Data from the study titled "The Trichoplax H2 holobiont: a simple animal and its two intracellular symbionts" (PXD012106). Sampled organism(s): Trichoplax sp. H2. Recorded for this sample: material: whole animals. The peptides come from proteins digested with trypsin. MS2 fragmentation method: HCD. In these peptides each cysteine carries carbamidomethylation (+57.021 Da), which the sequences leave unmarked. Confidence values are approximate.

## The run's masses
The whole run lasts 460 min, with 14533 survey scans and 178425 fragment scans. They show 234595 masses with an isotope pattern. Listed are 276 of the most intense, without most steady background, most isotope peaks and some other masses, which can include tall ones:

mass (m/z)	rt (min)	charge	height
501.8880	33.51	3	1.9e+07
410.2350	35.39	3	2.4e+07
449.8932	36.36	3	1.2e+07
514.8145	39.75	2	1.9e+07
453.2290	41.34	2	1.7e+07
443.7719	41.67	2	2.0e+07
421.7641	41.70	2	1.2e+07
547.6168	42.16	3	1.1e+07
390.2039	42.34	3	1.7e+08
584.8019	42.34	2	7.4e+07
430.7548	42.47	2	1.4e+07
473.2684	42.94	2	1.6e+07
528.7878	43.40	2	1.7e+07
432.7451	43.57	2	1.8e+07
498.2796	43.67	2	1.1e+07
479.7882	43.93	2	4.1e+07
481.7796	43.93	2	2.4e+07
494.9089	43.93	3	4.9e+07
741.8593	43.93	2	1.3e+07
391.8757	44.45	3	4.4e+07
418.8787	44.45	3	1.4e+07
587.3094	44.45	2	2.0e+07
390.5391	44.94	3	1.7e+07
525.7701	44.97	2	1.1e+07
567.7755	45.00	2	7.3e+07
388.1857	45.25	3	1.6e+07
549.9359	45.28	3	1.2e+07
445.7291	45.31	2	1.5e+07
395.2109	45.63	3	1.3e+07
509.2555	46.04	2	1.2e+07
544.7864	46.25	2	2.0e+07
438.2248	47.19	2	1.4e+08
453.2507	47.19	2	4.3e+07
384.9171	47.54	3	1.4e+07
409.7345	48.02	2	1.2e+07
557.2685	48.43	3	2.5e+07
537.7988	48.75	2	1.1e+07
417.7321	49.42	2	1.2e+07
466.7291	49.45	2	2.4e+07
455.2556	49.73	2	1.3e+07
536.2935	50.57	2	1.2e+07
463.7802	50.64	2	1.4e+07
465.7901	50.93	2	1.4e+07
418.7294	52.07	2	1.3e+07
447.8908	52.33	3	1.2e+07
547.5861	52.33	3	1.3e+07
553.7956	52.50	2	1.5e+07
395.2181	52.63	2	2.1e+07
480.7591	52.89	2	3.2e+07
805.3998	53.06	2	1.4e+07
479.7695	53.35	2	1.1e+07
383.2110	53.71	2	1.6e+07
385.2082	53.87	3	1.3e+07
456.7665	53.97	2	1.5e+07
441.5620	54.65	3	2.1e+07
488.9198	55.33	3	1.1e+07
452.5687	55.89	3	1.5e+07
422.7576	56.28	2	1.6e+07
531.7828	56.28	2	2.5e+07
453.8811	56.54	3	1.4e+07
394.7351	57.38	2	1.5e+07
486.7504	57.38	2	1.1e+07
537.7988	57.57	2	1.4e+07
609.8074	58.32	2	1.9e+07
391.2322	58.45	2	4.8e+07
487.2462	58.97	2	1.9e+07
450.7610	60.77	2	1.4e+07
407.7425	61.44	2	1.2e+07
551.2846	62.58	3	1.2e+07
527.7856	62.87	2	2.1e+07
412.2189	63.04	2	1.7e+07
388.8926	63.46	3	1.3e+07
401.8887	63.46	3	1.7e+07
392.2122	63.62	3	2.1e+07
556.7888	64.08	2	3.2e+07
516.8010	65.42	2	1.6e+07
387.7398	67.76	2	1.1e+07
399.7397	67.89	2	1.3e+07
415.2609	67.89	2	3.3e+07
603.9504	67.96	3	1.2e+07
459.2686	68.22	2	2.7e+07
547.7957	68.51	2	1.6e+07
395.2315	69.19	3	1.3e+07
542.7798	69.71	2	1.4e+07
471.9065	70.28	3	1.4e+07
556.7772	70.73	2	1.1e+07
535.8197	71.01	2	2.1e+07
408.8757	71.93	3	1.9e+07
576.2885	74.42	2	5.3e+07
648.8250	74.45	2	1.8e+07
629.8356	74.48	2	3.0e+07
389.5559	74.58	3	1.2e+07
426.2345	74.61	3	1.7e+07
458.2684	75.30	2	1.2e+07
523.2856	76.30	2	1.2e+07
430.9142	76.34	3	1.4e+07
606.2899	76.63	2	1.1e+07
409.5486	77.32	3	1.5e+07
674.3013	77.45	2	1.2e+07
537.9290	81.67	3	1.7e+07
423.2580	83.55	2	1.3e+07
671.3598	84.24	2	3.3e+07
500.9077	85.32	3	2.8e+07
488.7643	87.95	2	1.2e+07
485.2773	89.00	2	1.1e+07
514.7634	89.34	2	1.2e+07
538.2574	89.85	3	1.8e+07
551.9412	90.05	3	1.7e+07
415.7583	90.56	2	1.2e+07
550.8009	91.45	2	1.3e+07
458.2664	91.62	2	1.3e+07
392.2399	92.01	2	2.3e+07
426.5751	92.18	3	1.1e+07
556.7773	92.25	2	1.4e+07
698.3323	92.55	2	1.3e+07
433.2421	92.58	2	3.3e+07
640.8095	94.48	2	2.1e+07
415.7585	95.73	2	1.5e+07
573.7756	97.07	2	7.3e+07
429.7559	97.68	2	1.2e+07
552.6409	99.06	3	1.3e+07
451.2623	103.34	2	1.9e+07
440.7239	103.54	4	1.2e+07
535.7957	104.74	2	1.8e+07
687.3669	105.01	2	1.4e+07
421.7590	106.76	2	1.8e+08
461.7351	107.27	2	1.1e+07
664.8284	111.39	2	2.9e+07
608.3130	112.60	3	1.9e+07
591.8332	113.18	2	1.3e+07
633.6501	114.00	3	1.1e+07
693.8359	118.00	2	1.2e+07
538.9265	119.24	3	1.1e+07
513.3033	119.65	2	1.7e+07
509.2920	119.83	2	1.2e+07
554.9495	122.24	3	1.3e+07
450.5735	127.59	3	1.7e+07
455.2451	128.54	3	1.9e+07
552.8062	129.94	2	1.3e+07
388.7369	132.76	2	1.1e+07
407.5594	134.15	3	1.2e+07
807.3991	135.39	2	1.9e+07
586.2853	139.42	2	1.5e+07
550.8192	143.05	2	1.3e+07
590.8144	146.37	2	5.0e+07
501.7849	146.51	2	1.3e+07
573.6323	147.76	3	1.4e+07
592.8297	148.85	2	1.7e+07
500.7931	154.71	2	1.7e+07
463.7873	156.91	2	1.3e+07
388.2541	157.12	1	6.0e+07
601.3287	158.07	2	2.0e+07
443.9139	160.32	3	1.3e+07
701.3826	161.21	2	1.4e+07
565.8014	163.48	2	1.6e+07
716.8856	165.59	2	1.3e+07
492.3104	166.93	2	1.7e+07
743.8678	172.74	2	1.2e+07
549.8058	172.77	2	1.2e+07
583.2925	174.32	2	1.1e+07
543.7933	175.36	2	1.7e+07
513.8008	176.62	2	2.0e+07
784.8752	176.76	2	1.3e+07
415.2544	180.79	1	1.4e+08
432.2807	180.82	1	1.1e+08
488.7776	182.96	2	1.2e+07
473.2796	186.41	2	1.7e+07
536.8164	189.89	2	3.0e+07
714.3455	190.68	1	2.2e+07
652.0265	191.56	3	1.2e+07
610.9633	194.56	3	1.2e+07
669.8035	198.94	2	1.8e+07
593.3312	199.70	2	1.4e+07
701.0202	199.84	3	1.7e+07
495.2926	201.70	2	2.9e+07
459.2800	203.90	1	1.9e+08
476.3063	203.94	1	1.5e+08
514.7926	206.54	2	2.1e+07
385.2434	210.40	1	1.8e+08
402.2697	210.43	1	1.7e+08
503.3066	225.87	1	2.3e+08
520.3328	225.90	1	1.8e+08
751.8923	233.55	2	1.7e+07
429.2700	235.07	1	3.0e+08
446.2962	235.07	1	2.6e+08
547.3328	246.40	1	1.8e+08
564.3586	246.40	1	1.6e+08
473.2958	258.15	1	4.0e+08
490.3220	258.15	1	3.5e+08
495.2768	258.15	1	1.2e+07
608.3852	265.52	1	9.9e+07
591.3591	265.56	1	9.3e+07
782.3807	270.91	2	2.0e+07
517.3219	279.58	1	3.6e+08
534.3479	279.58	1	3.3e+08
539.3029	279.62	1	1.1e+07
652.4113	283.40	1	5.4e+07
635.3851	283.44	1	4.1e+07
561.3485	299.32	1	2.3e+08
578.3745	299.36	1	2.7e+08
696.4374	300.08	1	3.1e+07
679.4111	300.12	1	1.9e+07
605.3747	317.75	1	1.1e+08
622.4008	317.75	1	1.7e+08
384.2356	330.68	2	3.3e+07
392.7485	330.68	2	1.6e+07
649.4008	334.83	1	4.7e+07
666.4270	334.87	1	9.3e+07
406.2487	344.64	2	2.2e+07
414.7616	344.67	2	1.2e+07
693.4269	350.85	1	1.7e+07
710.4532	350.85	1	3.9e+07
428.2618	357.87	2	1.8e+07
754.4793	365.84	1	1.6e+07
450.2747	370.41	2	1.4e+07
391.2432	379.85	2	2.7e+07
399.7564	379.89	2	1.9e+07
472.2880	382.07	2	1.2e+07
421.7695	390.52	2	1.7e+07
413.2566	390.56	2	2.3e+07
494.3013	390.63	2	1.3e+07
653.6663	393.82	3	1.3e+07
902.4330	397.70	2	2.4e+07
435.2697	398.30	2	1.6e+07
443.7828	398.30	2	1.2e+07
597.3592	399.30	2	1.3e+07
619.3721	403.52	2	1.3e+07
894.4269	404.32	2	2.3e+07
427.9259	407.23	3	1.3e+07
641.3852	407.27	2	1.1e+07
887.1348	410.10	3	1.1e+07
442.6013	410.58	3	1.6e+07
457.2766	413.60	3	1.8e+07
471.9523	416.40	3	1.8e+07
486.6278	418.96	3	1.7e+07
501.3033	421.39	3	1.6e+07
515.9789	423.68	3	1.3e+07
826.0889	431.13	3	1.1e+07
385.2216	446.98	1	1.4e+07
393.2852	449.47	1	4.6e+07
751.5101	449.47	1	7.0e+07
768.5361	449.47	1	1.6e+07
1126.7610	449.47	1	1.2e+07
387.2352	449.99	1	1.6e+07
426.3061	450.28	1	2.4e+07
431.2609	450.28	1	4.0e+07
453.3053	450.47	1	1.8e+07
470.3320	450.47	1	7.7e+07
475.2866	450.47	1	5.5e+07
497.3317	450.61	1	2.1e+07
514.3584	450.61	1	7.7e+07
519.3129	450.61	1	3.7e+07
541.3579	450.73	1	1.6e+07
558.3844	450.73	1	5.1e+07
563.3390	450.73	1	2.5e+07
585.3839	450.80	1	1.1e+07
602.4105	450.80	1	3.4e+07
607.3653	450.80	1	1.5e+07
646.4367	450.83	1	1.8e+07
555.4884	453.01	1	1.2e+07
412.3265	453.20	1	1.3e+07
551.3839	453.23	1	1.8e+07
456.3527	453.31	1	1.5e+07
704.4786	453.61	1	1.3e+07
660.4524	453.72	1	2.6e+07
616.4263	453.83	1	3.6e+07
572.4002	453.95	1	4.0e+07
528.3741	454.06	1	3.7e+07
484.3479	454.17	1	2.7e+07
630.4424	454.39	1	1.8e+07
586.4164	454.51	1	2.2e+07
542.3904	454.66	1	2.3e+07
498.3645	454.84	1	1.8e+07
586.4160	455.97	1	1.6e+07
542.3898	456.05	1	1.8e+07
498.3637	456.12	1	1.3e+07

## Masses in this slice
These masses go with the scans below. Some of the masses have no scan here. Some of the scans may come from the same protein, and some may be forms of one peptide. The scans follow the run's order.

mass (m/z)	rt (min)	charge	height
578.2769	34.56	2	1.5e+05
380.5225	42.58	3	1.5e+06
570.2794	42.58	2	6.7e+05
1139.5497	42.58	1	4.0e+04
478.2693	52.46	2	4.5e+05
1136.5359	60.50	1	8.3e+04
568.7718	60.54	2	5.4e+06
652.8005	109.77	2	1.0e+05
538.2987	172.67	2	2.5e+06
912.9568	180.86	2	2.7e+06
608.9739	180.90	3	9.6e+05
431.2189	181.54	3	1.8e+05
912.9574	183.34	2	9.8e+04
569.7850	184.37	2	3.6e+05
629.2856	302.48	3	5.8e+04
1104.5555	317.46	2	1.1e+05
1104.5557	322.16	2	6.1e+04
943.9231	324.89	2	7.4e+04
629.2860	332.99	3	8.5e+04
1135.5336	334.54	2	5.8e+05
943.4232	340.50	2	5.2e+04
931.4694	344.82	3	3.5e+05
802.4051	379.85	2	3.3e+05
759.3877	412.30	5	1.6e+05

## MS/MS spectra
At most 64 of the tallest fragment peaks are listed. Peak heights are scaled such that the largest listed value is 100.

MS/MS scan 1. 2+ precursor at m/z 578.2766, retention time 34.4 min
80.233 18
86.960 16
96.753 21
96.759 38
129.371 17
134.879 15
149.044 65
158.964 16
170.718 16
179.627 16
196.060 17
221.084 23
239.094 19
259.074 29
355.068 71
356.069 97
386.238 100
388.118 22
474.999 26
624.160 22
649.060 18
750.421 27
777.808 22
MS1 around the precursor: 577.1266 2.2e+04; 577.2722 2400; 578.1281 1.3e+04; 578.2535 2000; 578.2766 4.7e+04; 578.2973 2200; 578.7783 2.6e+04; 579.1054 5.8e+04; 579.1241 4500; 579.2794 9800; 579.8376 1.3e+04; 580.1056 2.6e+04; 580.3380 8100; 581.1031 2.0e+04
Identified fragments: 386.238 y4 | 750.421 y7 +VQH | 259.074 b2-H2O | 388.118 b3-H2O
Possible sequences:
* EM(ox)EVQHPAAK (confidence 60%)
From: T-complex protein 1 subunit theta (TRIADDRAFT_25783, B3RYD2, Trichoplax adhaerens), if the peptide is right

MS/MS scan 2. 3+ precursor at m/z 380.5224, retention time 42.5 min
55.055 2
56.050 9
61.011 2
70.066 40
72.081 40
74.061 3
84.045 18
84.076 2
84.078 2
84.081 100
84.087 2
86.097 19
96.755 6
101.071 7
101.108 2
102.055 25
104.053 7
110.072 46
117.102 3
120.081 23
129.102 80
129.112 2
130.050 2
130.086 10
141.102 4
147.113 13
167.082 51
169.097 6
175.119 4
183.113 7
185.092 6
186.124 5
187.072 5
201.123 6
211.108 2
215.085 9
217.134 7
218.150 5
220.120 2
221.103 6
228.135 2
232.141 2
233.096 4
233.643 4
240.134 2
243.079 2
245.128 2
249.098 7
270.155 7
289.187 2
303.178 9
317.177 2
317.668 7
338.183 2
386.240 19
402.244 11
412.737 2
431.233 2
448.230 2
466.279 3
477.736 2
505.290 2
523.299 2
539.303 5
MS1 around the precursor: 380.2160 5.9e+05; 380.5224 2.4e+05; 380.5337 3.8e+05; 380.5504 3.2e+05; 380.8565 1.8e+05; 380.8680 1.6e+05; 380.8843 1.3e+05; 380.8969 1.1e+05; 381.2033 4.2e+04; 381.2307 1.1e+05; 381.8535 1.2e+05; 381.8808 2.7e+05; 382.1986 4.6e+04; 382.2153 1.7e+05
Identified fragments: 147.113 y1 +K | 74.061 y1²⁺ | 218.150 y2 +A | 289.187 y3 +A | 386.240 y4 +P | 523.299 y5 +H | 129.102 y1-H2O | 130.086 y1-NH3 | 201.123 y2-NH3 | 317.668 y6-NH3²⁺ | 431.233 y8-H2O²⁺ | 243.079 b2-H2O | 102.055 a1 | 233.096 a2 | 240.134 internal-PAA | 70.066 immonium P | 72.081 immonium V | 84.045 immonium E-H2O | 84.081 immonium K-NH3 | 101.071 immonium Q | 101.108 immonium K | 104.053 immonium M | 110.072 immonium H
Possible sequences:
* EMEVQHPAAK (confidence 99%)
From: T-complex protein 1 subunit theta (TRIADDRAFT_25783, B3RYD2, Trichoplax adhaerens)

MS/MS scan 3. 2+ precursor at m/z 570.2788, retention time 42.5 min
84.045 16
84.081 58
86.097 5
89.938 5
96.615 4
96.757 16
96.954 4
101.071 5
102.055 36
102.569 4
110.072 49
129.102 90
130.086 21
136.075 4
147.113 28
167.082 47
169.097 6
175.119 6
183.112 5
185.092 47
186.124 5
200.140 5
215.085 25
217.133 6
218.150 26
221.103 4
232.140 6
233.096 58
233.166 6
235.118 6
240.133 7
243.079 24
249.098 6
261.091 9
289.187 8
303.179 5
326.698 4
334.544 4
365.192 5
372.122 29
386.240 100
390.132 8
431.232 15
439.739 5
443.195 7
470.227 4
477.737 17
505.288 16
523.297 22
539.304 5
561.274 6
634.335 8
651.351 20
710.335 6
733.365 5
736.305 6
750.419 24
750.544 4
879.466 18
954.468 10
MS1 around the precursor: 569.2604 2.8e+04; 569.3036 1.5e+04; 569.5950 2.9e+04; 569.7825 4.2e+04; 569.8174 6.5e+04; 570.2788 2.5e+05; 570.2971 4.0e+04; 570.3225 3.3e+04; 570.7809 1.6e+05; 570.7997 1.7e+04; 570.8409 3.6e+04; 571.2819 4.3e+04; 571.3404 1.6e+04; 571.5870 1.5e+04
Same neutral mass as scan 2, at another charge and at about the same time. The peaks in common include scan 2's y1, y2, y3, y4 and y5.
Identified fragments: 147.113 y1 +K | 218.150 y2 +A | 289.187 y3 +A | 386.240 y4 +P | 523.297 y5 +H | 651.351 y6 +Q | 750.419 y7 +V | 879.466 y8 +E | 261.091 b2 +EM | 390.132 b3 +E | 129.102 y1-H2O | 130.086 y1-NH3 | 200.140 y2-H2O | 634.335 y6-NH3 | 431.232 y8-H2O²⁺ | 243.079 b2-H2O | 372.122 b3-H2O | 736.305 b6-H2O | 102.055 a1 | 233.096 a2 | 561.274 precursor-H2O²⁺ | 169.097 internal-PA | 235.118 internal-HP | 240.133 internal-PAA | 365.192 internal-VQH | 84.045 immonium E-H2O | 84.081 immonium K-NH3 | 101.071 immonium Q | 110.072 immonium H
Possible sequences:
* EMEVQHPAAK (confidence 99%)
From: T-complex protein 1 subunit theta (TRIADDRAFT_25783, B3RYD2, Trichoplax adhaerens)

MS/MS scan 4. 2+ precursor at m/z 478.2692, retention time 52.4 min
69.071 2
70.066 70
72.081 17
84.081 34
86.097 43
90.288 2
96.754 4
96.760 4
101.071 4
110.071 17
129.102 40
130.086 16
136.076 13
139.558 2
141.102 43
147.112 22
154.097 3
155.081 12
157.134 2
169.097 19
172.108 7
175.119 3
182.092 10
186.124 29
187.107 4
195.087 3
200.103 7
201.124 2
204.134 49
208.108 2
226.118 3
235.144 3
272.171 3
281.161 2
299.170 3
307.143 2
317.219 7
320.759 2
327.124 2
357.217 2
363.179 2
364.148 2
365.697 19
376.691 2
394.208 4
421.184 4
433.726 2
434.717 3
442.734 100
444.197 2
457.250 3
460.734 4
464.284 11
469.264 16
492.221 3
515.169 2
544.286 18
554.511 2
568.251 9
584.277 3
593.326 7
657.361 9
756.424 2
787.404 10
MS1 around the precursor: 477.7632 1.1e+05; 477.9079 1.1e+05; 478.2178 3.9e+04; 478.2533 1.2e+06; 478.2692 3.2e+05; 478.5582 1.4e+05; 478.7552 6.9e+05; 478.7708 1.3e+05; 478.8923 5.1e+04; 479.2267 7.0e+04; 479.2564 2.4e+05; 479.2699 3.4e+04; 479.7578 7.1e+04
Identified fragments: 175.119 y1 +R | 272.171 y2 +P | 457.250 y4 +GQ | 544.286 y5 +S | 657.361 y6 +I | 756.424 y7 +V | 200.103 b2 +QA | 299.170 b3 +V | 182.092 b2-H2O | 281.161 b3-H2O | 101.071 a1 | 172.108 a2 | 469.264 precursor-H2O²⁺ | 70.066 immonium P | 72.081 immonium V | 86.097 immonium L/I
Possible sequences:
* QAVISGQPR (confidence 99%)
From: serine C-palmitoyltransferase (TRIADDRAFT_30228, B3S6J9, Trichoplax adhaerens)
Further peaks fit a co-eluting peptide: APGHEFIGK, 2+, precursor 478.25. Ions: 147.112 y1 | 169.097 b2 | 204.134 y2 | 226.118 b3 | 317.219 y3 | 363.179 b4 | 464.284 y4 | 492.221 b5 | 593.326 y5 | 787.404 y7

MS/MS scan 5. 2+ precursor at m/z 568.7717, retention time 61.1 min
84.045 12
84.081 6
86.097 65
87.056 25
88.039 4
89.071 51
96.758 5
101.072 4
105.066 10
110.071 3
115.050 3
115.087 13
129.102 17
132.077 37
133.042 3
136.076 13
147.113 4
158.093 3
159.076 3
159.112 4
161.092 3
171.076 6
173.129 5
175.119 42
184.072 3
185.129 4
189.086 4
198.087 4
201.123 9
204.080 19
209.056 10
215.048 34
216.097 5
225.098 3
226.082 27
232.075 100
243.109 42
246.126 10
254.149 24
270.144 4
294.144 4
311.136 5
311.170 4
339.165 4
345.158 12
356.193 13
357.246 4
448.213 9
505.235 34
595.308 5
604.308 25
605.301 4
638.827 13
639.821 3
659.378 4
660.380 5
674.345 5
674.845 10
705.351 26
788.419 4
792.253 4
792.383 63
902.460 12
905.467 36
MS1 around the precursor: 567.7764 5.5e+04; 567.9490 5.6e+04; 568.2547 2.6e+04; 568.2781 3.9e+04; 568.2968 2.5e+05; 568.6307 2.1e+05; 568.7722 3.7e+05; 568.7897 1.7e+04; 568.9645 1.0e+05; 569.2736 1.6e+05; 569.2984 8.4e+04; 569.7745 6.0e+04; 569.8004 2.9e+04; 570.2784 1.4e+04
Identified fragments: 175.119 y1 +R | 448.213 y4 +ASD | 505.235 y5 +G | 604.308 y6 +V | 705.351 y7 +T | 792.383 y8 +S | 905.467 y9 +I | 232.075 b2 +AC | 345.158 b3 +I | 158.093 y1-NH3 | 294.144 y6-NH3²⁺ | 204.080 a2 | 159.076 internal-AS | 161.092 internal-ST-CO | 171.076 internal-ST-H2O | 173.129 internal-IS-CO | 189.086 internal-ST | 198.087 internal-GAS-H2O | 201.123 internal-IS | 216.097 internal-GAS | 86.097 immonium L/I | 88.039 immonium D | 133.042 immonium C(cam)
Possible sequences:
* ACISTVGASDR (confidence 99%)
From: T-complex protein 1 subunit theta (TRIADDRAFT_25783, B3RYD2, Trichoplax adhaerens)

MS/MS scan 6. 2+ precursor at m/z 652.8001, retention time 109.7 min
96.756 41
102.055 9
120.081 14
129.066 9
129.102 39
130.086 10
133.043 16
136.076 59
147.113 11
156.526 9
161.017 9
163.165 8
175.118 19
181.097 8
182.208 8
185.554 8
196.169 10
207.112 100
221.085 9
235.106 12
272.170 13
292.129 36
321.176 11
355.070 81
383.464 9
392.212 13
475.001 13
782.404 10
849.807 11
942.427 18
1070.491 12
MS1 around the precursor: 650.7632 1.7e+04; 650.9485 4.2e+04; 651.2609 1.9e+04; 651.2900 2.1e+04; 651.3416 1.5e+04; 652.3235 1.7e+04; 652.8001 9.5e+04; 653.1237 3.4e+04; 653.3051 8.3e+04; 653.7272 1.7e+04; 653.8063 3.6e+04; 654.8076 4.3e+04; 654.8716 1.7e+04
Identified fragments: 147.113 y1 +K | 321.176 y3 +SS | 392.212 y4 +A | 782.404 y8 | 942.427 y9 +C | 1070.491 y11 +GA | 235.106 b2 +SF | 292.129 b3 +G | 129.102 y1-H2O | 130.086 y1-NH3 | 207.112 a2 | 129.066 internal-GA | 120.081 immonium F | 133.043 immonium C(cam) | 136.076 immonium Y
Possible sequences:
* SFGACGGYIASSK (confidence 99%)
From: serine C-palmitoyltransferase (TRIADDRAFT_30228, B3S6J9, Trichoplax adhaerens)

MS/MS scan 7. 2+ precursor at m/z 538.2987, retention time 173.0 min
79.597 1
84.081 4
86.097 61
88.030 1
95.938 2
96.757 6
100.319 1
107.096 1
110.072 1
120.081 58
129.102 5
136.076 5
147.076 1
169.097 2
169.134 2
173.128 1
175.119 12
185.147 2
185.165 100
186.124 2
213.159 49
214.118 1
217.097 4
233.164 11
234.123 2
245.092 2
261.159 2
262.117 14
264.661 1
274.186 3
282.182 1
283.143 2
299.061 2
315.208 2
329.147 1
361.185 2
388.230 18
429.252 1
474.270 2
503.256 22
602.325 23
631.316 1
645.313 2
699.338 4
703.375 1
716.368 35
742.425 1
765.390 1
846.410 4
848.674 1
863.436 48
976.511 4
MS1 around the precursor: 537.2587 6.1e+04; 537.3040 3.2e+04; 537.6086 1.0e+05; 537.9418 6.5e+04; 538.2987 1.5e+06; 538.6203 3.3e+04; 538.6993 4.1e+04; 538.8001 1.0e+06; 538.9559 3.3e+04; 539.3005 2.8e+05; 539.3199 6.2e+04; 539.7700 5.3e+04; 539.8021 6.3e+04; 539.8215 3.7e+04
Identified fragments: 175.119 y1 +R | 274.186 y2 +V | 388.230 y3 +N | 503.256 y4 +D | 602.325 y5 +V | 716.368 y6 +N | 863.436 y7 +F | 976.511 y8 +L | 213.159 b2 +VL | 474.270 b4 +FN | 699.338 y6-NH3 | 846.410 y7-NH3 | 185.165 a2 | 186.124 internal-NV-CO | 214.118 internal-NV | 233.164 internal-LF-CO | 234.123 internal-FN-CO | 261.159 internal-LF | 262.117 internal-FN | 329.147 internal-NVD | 361.185 internal-FNV | 86.097 immonium L/I | 120.081 immonium F
Possible sequences:
* VLFNVDNVR (confidence 99%)
From: T-complex protein 1 subunit theta (TRIADDRAFT_25783, B3RYD2, Trichoplax adhaerens)

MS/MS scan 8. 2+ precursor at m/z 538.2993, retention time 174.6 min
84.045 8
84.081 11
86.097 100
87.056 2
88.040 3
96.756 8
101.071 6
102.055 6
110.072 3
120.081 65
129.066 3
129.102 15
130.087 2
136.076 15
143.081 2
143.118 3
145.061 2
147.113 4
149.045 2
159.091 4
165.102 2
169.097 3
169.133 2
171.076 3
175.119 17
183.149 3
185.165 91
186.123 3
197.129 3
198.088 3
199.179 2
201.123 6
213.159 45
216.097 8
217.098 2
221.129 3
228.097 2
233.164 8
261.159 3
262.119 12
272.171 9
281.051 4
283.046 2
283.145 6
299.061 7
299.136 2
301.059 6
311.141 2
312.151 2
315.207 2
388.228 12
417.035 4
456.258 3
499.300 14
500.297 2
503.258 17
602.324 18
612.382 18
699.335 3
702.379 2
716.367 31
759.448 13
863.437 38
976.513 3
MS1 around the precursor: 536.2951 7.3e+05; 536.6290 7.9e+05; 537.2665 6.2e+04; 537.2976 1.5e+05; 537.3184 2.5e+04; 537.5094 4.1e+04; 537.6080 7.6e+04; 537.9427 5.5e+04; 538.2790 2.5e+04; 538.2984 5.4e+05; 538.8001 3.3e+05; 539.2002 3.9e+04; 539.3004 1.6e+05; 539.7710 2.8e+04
Same precursor as scan 7, but 2 min later. The peaks in common include scan 7's b2, y1, y3, y4, y5, y6, y7 and y8.
Identified fragments: 175.119 y1 +R | 388.228 y3 +NV | 503.258 y4 +D | 602.324 y5 +V | 716.367 y6 +N | 863.437 y7 +F | 976.513 y8 +L | 213.159 b2 +VL | 699.335 y6-NH3 | 456.258 b4-H2O | 185.165 a2 | 233.164 internal-LF-CO | 261.159 internal-LF | 262.119 internal-FN | 86.097 immonium L/I | 87.056 immonium N | 88.040 immonium D | 120.081 immonium F
Possible sequences:
* VLFNVDNVR (confidence 99%)
From: T-complex protein 1 subunit theta (TRIADDRAFT_25783, B3RYD2, Trichoplax adhaerens)

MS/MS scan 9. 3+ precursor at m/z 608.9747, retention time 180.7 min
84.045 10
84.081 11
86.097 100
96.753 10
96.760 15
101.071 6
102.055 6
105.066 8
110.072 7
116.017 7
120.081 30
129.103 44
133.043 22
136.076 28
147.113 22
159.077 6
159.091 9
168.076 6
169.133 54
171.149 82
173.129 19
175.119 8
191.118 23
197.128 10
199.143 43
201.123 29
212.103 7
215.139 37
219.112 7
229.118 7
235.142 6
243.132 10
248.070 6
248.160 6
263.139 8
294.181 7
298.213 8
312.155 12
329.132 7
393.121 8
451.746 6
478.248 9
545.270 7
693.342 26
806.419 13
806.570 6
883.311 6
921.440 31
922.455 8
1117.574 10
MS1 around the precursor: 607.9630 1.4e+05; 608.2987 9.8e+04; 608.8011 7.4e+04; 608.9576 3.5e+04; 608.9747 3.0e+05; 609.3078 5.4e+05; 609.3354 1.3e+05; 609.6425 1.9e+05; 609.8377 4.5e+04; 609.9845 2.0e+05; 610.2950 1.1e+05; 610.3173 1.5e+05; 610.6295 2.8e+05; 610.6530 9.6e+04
Identified fragments: 147.113 y1 +K | 248.160 y2 +T | 478.248 y4 +TE | 693.342 y6 +SQ | 806.419 y7 +I | 1117.574 y10 +PVD | 199.143 b2 +VV | 298.213 b3 +V | 129.103 y1-H2O | 171.149 a2 | 169.133 internal-PV-CO | 173.129 internal-IS-CO | 197.128 internal-PV | 201.123 internal-IS | 229.118 internal-DI | 235.142 internal-VY-CO | 248.070 internal-SC | 263.139 internal-VY | 312.155 internal-PVD | 84.045 immonium E-H2O | 84.081 immonium K-NH3 | 86.097 immonium L/I | 101.071 immonium Q | 102.055 immonium E | 133.043 immonium C(cam) | 136.076 immonium Y
Possible sequences:
* VVVYSCPVDISQTETK (confidence 99%)
From: T-complex protein 1 subunit theta (TRIADDRAFT_25783, B3RYD2, Trichoplax adhaerens)

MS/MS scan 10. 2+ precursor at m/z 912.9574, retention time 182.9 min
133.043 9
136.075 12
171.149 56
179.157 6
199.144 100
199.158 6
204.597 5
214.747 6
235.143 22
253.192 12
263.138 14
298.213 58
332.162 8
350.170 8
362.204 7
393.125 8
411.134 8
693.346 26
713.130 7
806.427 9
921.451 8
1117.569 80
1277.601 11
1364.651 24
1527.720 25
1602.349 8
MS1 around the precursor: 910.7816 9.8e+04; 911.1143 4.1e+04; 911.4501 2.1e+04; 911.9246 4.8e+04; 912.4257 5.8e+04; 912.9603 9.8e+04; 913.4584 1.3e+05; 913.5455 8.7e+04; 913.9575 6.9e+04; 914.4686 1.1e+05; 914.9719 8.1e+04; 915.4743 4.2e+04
The same neutral mass as scan 9, in a different charge state, but 2 min later. Shared peaks include scan 9's b2, b3, y6, y7 and y10.
Identified fragments: 693.346 y6 | 806.427 y7 +I | 921.451 y8 +D | 1117.569 y10 +PV | 1277.601 y11 +C | 1364.651 y12 +S | 1527.720 y13 +Y | 199.144 b2 +VV | 298.213 b3 +V | 171.149 a2 | 235.143 internal-VY-CO | 263.138 internal-VY | 332.162 internal-VYS-H2O | 350.170 internal-VYS | 393.125 internal-YSC-H2O | 411.134 internal-YSC | 133.043 immonium C(cam) | 136.075 immonium Y
Possible sequences:
* VVVYSCPVDISQTETK (confidence 99%)
From: T-complex protein 1 subunit theta (TRIADDRAFT_25783, B3RYD2, Trichoplax adhaerens)

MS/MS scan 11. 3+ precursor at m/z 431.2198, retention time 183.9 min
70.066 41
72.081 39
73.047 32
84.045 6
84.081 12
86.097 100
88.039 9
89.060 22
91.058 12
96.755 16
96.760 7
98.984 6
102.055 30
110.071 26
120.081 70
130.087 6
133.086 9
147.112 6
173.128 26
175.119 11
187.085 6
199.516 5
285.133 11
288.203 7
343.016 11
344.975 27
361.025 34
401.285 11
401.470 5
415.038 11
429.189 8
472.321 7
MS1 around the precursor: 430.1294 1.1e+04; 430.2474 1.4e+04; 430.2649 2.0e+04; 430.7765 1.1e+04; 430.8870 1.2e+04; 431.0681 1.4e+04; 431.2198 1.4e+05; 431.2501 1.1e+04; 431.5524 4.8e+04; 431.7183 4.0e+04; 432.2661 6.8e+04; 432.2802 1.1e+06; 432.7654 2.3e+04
Identified fragments: 175.119 y1 +R | 288.203 y2 +L | 401.285 y3 +I | 472.321 y4 +A | 285.133 b2 +HF | 429.189 b4 +SG | 84.045 immonium E-H2O | 86.097 immonium L/I | 88.039 immonium D | 102.055 immonium E | 110.071 immonium H | 120.081 immonium F
Possible sequences:
* HFSGFDEAILR (confidence 85%)
From: T-complex protein 1 subunit theta (TRIADDRAFT_25783, B3RYD2, Trichoplax adhaerens)

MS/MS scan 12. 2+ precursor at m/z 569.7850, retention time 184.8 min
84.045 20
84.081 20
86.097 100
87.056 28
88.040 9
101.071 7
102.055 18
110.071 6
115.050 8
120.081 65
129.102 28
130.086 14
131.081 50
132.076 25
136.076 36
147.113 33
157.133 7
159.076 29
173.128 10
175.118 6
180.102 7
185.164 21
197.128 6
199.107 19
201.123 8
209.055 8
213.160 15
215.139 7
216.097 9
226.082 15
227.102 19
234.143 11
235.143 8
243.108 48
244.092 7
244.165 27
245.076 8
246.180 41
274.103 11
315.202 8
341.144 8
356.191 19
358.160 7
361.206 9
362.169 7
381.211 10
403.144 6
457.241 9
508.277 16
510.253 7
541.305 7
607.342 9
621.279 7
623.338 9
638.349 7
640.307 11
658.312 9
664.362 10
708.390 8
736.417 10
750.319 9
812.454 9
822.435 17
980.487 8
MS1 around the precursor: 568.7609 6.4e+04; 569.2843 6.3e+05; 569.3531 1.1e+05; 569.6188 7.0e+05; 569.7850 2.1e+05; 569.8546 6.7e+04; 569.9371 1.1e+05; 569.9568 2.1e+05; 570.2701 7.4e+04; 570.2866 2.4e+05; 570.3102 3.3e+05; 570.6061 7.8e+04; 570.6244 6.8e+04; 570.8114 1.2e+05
Identified fragments: 147.113 y1 +K | 234.143 y2 +S | 381.211 y3 +F | 510.253 y4 +E | 623.338 y5 +L | 736.417 y6 +L | 980.487 y8 +DE | 159.076 b2 +SA | 274.103 b3 +D | 403.144 b4 +E | 129.102 y1-H2O | 130.086 y1-NH3 | 131.081 a2 | 358.160 internal-DEL | 84.045 immonium E-H2O | 84.081 immonium K-NH3 | 86.097 immonium L/I | 88.040 immonium D | 102.055 immonium E | 120.081 immonium F
Possible sequences:
* SADELLEFSK (confidence 99%)
From: T-complex protein 1 subunit theta (TRIADDRAFT_25783, B3RYD2, Trichoplax adhaerens)

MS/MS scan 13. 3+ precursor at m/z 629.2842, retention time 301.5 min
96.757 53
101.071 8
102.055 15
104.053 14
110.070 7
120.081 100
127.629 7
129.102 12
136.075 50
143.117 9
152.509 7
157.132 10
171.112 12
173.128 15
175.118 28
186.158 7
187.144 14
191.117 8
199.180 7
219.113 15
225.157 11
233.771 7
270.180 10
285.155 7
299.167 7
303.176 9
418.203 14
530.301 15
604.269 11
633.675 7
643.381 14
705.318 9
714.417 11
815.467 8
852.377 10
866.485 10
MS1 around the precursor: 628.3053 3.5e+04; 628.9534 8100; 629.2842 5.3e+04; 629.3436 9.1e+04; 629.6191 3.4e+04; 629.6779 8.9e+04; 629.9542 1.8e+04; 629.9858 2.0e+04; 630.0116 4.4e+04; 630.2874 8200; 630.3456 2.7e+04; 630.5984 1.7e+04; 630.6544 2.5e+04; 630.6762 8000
Identified fragments: 175.118 y1 +R | 418.203 y4 +GGE | 604.269 y6 +AD | 705.318 y7 +T | 852.377 y8 +F | 219.113 b2 +FA | 191.117 a2 | 143.117 internal-AV-CO | 171.112 internal-AV | 101.071 immonium Q | 102.055 immonium E | 120.081 immonium F | 136.075 immonium Y
Possible sequences:
* FAVYDFQYFTADGGER (confidence 90%)
From: ADF-H domain-containing protein (TRIADDRAFT_57086, B3S0K8, Trichoplax adhaerens)

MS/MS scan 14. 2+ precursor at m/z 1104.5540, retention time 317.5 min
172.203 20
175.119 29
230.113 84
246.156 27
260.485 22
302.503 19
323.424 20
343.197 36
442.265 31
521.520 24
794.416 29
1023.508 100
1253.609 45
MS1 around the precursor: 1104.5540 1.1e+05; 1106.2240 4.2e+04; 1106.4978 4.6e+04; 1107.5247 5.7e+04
Identified fragments: 175.119 y1 +R | 246.156 y2 +A | 1023.508 y9 | 1253.609 y11 +TE | 230.113 b2 +TQ | 343.197 b3 +I | 442.265 b4 +V
Possible sequences:
* TQIVVEDAVTEGSYEDLLAR (confidence 90%)
From: ADF-H domain-containing protein (TRIADDRAFT_57086, B3S0K8, Trichoplax adhaerens)

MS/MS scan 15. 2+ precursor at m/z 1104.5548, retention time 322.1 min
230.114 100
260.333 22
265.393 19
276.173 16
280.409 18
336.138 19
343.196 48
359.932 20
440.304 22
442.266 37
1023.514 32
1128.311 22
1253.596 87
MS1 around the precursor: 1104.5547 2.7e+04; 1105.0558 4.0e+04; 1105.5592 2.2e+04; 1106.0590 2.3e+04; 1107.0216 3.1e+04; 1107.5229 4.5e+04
The same precursor as scan 14, but 5 min later. Recurring here: scan 14's b2, b3, b4, y9 and y11.
Identified fragments: 1023.514 y9 | 1253.596 y11 +TE | 230.114 b2 +TQ | 343.196 b3 +I | 442.266 b4 +V
Possible sequences:
* TQIVVEDAVTEGSYEDLLAR (confidence 90%)
From: ADF-H domain-containing protein (TRIADDRAFT_57086, B3S0K8, Trichoplax adhaerens)

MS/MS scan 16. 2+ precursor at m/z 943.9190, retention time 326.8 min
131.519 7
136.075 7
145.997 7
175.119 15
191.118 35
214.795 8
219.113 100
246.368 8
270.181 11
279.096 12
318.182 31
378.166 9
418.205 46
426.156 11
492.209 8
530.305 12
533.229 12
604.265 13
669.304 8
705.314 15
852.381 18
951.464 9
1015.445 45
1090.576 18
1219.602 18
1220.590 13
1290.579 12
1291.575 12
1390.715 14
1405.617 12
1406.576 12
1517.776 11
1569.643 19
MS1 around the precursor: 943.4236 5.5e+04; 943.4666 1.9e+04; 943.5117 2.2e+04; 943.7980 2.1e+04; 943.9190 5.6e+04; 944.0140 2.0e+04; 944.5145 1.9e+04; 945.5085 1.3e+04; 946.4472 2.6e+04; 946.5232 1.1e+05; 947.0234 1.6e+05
Against scan 13, this peptide measures about 0.99 Da heavier. Shared peaks include scan 13's b2, y1, y4, y6, y7 and y8.
Identified fragments: 175.119 y1 +R | 418.205 y4 +GGE | 533.229 y5 +D | 604.265 y6 +A | 705.314 y7 +T | 852.381 y8 +F | 1015.445 y9 +Y | 1291.575 y11 +FQ(deam) | 1406.576 y12 +D | 1569.643 y13 +Y | 219.113 b2 +FA | 318.182 b3 +V | 191.118 a2 | 279.096 internal-YD | 378.166 internal-VYD | 136.075 immonium Y
Possible sequences:
* FAVYDFQ(deam)YFTADGGER (confidence 90%)
From: ADF-H domain-containing protein (TRIADDRAFT_57086, B3S0K8, Trichoplax adhaerens)

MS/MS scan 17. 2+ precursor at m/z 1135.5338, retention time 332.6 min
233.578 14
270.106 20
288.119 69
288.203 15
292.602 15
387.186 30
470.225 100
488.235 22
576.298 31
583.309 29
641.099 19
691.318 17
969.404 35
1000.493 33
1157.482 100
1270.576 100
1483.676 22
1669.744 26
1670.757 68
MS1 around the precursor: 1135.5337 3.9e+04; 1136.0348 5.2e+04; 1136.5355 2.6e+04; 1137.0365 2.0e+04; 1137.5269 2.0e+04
Identified fragments: 288.203 y2 +LR | 576.298 y4 +CQ | 691.318 y5 +D | 969.404 y7 +YD | 1157.482 y9 +ST | 1270.576 y10 +L | 1483.676 y12 +NV | 1669.744 y14 +GE | 288.119 b3 +(ac)-TSG | 387.186 b4 +V | 488.235 b5 +T | 1000.493 b10 | 270.106 b3-H2O | 470.225 b5-H2O | 583.309 b6-H2O
Possible sequences:
* (ac)-TSGVTLGENVLSTYDDCQLR (confidence 99%)
From: ADF-H domain-containing protein (TRIADDRAFT_57086, B3S0K8, Trichoplax adhaerens)

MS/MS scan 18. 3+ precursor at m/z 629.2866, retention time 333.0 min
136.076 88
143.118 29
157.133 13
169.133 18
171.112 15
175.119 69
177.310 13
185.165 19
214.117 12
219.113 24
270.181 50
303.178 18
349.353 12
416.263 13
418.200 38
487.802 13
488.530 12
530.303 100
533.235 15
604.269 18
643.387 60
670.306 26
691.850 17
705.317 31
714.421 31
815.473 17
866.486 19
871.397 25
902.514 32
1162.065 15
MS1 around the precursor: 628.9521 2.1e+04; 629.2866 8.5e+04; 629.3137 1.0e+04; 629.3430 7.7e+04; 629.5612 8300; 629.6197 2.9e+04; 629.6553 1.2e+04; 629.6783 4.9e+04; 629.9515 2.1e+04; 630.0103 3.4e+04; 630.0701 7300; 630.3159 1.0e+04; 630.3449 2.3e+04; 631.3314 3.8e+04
The same precursor as scan 13, but 31 min later. Recurring here: that scan's b2, y1, y4, y6 and y7.
Identified fragments: 175.119 y1 +R | 418.200 y4 +GGE | 533.235 y5 +D | 604.269 y6 +A | 705.317 y7 +T | 219.113 b2 +FA | 871.397 b7 | 136.076 immonium Y
Possible sequences:
* FAVYDFQYFTADGGER (confidence 90%)
From: ADF-H domain-containing protein (TRIADDRAFT_57086, B3S0K8, Trichoplax adhaerens)
Further peaks fit a co-eluting peptide: IGVVGAGIEGMSTAINIQR, 3+, precursor 629.34. Ions: 171.112 b2 | 270.181 b3 | 303.178 y2 | 416.263 y3 | 530.303 y4 | 643.387 y5 | 714.421 y6 | 815.473 y7

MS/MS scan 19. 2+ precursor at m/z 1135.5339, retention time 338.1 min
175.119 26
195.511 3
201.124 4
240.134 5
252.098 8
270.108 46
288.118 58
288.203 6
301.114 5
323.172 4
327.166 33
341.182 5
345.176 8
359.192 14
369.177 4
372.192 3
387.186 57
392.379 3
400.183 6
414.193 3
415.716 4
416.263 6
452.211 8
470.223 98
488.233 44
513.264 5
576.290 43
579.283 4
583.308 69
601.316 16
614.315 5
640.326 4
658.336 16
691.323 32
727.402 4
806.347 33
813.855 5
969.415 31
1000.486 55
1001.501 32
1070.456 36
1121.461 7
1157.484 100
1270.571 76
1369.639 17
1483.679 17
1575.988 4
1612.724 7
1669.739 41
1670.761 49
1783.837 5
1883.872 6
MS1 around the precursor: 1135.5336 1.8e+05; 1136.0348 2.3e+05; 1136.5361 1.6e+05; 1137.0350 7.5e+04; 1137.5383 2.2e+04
Same precursor as scan 17, but 5 min later. Recurring here: scan 17's y2, y4, y5, y7, y9, y10, y12 and y14.
Identified fragments: 175.119 y1 +R | 288.203 y2 +L | 416.263 y3 +Q | 576.290 y4 +C | 691.323 y5 +D | 806.347 y6 +D | 969.415 y7 +Y | 1070.456 y8 +T | 1157.484 y9 +S | 1270.571 y10 +L | 1369.639 y11 +V | 1483.679 y12 +N | 1612.724 y13 +E | 1669.739 y14 +G | 1883.872 y16 +TL | 288.118 b3 +(ac)-TSG | 387.186 b4 +V | 488.233 b5 +T | 601.316 b6 +L | 658.336 b7 +G | 1000.486 b10 +ENV | 270.108 b3-H2O | 369.177 b4-H2O | 470.223 b5-H2O | 583.308 b6-H2O | 640.326 b7-H2O | 359.192 a4 | 201.124 internal-VT | 301.114 internal-GEN | 345.176 internal-SGVT | 400.183 internal-GENV
Possible sequences:
* (ac)-TSGVTLGENVLSTYDDCQLR (confidence 99%)
From: ADF-H domain-containing protein (TRIADDRAFT_57086, B3S0K8, Trichoplax adhaerens)

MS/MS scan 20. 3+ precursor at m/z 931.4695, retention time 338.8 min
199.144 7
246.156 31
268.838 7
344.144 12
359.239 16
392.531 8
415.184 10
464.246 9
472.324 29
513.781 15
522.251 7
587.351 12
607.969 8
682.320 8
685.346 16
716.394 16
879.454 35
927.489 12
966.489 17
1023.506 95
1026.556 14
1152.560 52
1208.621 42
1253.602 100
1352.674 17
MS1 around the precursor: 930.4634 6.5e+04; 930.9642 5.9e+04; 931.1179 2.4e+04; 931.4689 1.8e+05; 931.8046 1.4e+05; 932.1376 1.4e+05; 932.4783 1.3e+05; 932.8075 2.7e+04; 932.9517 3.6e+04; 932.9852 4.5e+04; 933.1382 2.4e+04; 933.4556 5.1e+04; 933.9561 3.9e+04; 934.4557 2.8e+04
Relative to scan 15, the neutral mass is about 584.29 Da heavier. Recurring here: scan 15's y9 and y11. Moved by the same mass: scan 15's b3 to 927.489 (b8 here), b4 to 1026.556 (b9 here).
Identified fragments: 246.156 y2 +AR | 359.239 y3 +L | 472.324 y4 +L | 587.351 y5 +D | 716.394 y6 +E | 879.454 y7 +Y | 966.489 y8 +S | 1023.506 y9 +G | 1152.560 y10 +E | 1253.602 y11 +T | 1352.674 y12 +V | 927.489 b8 | 464.246 b8²⁺ | 1026.556 b9 +V | 513.781 b9²⁺ | 685.346 b12²⁺ +VED | 199.144 internal-VV | 344.144 internal-VED | 415.184 internal-VEDA
Possible sequences:
* LNDNKTQIVVEDAVTEGSYEDLLAR (confidence 99%)
From: ADF-H domain-containing protein (TRIADDRAFT_57086, B3S0K8, Trichoplax adhaerens)

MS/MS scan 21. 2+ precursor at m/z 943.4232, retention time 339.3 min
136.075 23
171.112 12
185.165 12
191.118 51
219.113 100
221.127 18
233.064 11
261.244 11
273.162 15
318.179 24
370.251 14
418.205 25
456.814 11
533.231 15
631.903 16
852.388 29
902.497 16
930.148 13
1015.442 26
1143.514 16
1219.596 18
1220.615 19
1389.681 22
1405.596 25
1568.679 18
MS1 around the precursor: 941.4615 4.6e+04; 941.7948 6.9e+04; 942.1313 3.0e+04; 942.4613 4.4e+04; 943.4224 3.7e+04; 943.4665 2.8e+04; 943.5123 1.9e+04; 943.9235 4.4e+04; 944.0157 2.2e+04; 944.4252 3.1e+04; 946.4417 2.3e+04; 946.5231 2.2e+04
Same neutral mass as scan 13, in a different charge state, but 38 min later. Recurring here: that scan's b2, y4 and y8.
Identified fragments: 418.205 y4 | 533.231 y5 +D | 852.388 y8 +FTA | 1015.442 y9 +Y | 1143.514 y10 +Q | 1405.596 y12 +DF | 1568.679 y13 +Y | 219.113 b2 +FA | 318.179 b3 +V | 191.118 a2 | 171.112 internal-AV | 136.075 immonium Y
Possible sequences:
* FAVYDFQYFTADGGER (confidence 99%)
From: ADF-H domain-containing protein (TRIADDRAFT_57086, B3S0K8, Trichoplax adhaerens)

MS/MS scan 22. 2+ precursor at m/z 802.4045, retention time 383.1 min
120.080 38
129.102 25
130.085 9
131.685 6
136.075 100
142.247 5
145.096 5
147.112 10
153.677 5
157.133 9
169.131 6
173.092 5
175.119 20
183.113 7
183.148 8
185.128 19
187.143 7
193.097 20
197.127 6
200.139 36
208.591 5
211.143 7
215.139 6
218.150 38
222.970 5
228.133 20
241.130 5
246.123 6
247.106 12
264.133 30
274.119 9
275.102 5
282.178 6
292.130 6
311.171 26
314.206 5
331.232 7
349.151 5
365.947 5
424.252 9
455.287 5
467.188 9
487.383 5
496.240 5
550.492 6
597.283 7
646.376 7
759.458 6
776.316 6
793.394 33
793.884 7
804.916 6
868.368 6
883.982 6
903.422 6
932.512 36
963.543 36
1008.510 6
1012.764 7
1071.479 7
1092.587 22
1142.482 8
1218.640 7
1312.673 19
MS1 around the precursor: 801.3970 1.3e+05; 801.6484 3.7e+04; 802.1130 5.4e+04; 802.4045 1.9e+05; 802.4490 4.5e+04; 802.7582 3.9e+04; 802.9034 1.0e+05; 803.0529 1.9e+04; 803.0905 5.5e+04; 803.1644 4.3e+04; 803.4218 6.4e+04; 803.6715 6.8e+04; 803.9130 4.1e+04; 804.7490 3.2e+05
Identified fragments: 147.112 y1 +K | 218.150 y2 +A | 331.232 y3 +I | 646.376 y6 +SDL | 759.458 y7 +L | 963.543 y9 +GF | 1092.587 y10 +E | 1312.673 y12 +GY | 292.130 b2 +QY | 349.151 b3 +G | 129.102 y1-H2O | 130.085 y1-NH3 | 200.139 y2-H2O | 314.206 y3-NH3 | 274.119 b2-H2O | 275.102 b2-NH3 | 1142.482 b10-H2O | 264.133 a2 | 793.394 precursor-H2O²⁺ | 793.884 precursor-NH3²⁺ | 157.133 internal-IA-CO | 185.128 internal-IA | 120.080 immonium F | 136.075 immonium Y
Possible sequences:
* QYGYEGFLSDLIAK (confidence 99%)
From: T-complex protein 1 subunit theta (TRIADDRAFT_25783, B3RYD2, Trichoplax adhaerens)

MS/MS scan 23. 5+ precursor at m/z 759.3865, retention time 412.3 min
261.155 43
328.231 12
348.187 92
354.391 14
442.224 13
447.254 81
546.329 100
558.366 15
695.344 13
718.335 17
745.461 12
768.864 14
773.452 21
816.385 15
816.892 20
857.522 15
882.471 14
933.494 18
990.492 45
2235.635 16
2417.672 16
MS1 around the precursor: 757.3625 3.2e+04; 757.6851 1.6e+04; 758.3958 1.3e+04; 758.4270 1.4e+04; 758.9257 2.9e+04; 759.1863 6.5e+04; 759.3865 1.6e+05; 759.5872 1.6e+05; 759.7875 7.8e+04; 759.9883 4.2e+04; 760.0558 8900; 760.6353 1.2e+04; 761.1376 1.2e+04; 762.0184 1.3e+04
Identified fragments: 261.155 y3 +GGK | 348.187 y4 +S | 447.254 y5 +V | 546.329 y6 +V | 773.452 y8 +NI | 933.494 y9 +C | 990.492 y10 +G | 718.335 b13²⁺ | 768.864 b14²⁺ +T | 816.385 b15-H2O²⁺ | 816.892 b15-NH3²⁺
Possible sequences:
* SADELLEFSKGEETILEAQIQAIANTGCNIVVSGGK with an M+1 precursor (confidence 85%)
From: T-complex protein 1 subunit theta (TRIADDRAFT_25783, B3RYD2, Trichoplax adhaerens)

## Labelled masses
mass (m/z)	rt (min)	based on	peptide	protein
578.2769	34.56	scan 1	EM(ox)EVQHPAAK (uncertain)	T-complex protein 1 subunit theta (B3RYD2), if the peptide is right
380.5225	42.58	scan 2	EMEVQHPAAK	T-complex protein 1 subunit theta (B3RYD2)
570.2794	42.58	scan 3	EMEVQHPAAK	T-complex protein 1 subunit theta (B3RYD2)
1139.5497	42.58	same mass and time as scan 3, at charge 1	EMEVQHPAAK	T-complex protein 1 subunit theta (B3RYD2)
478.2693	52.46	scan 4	QAVISGQPR	serine C-palmitoyltransferase (B3S6J9)
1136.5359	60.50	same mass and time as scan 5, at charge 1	ACISTVGASDR	T-complex protein 1 subunit theta (B3RYD2)
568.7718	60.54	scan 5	ACISTVGASDR	T-complex protein 1 subunit theta (B3RYD2)
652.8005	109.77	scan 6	SFGACGGYIASSK	serine C-palmitoyltransferase (B3S6J9)
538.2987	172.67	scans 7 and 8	VLFNVDNVR	T-complex protein 1 subunit theta (B3RYD2)
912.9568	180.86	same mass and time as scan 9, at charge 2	VVVYSCPVDISQTETK	T-complex protein 1 subunit theta (B3RYD2)
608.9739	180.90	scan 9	VVVYSCPVDISQTETK	T-complex protein 1 subunit theta (B3RYD2)
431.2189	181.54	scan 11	HFSGFDEAILR	T-complex protein 1 subunit theta (B3RYD2)
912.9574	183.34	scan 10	VVVYSCPVDISQTETK	T-complex protein 1 subunit theta (B3RYD2)
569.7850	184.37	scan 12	SADELLEFSK	T-complex protein 1 subunit theta (B3RYD2)
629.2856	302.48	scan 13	FAVYDFQYFTADGGER	ADF-H domain-containing protein (B3S0K8)
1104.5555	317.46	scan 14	TQIVVEDAVTEGSYEDLLAR	ADF-H domain-containing protein (B3S0K8)
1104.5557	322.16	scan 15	TQIVVEDAVTEGSYEDLLAR	ADF-H domain-containing protein (B3S0K8)
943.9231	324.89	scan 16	FAVYDFQ(deam)YFTADGGER	ADF-H domain-containing protein (B3S0K8)
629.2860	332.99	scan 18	FAVYDFQYFTADGGER	ADF-H domain-containing protein (B3S0K8)
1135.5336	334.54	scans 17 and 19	(ac)-TSGVTLGENVLSTYDDCQLR	ADF-H domain-containing protein (B3S0K8)
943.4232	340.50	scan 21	FAVYDFQYFTADGGER	ADF-H domain-containing protein (B3S0K8)
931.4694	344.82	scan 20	LNDNKTQIVVEDAVTEGSYEDLLAR	ADF-H domain-containing protein (B3S0K8)
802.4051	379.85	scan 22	QYGYEGFLSDLIAK	T-complex protein 1 subunit theta (B3RYD2)
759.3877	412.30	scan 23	SADELLEFSKGEETILEAQIQAIANTGCNIVVSGGK with an M+1 precursor	T-complex protein 1 subunit theta (B3RYD2)

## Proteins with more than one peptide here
- Scans 2, 3, 5, 7, 8, 9, 10, 11, 12, 22 and 23: 8 peptides of T-complex protein 1 subunit theta (TRIADDRAFT_25783, B3RYD2, Trichoplax adhaerens). These scans cover residues 20-30, 74-83, 171-204, 240-255 and 262-297 of its 544 residues. Scan 1 may belong here too.
- Scans 4 and 6: 2 peptides of serine C-palmitoyltransferase (TRIADDRAFT_30228, B3S6J9, Trichoplax adhaerens). These scans cover residues 291-299 and 377-389 of its 538 residues.
- Scans 13, 14, 15, 16, 17, 18, 19, 20 and 21: 4 peptides of ADF-H domain-containing protein (TRIADDRAFT_57086, B3S0K8, Trichoplax adhaerens). These scans cover residues 2-21, 31-55 and 63-78 of its 140 residues.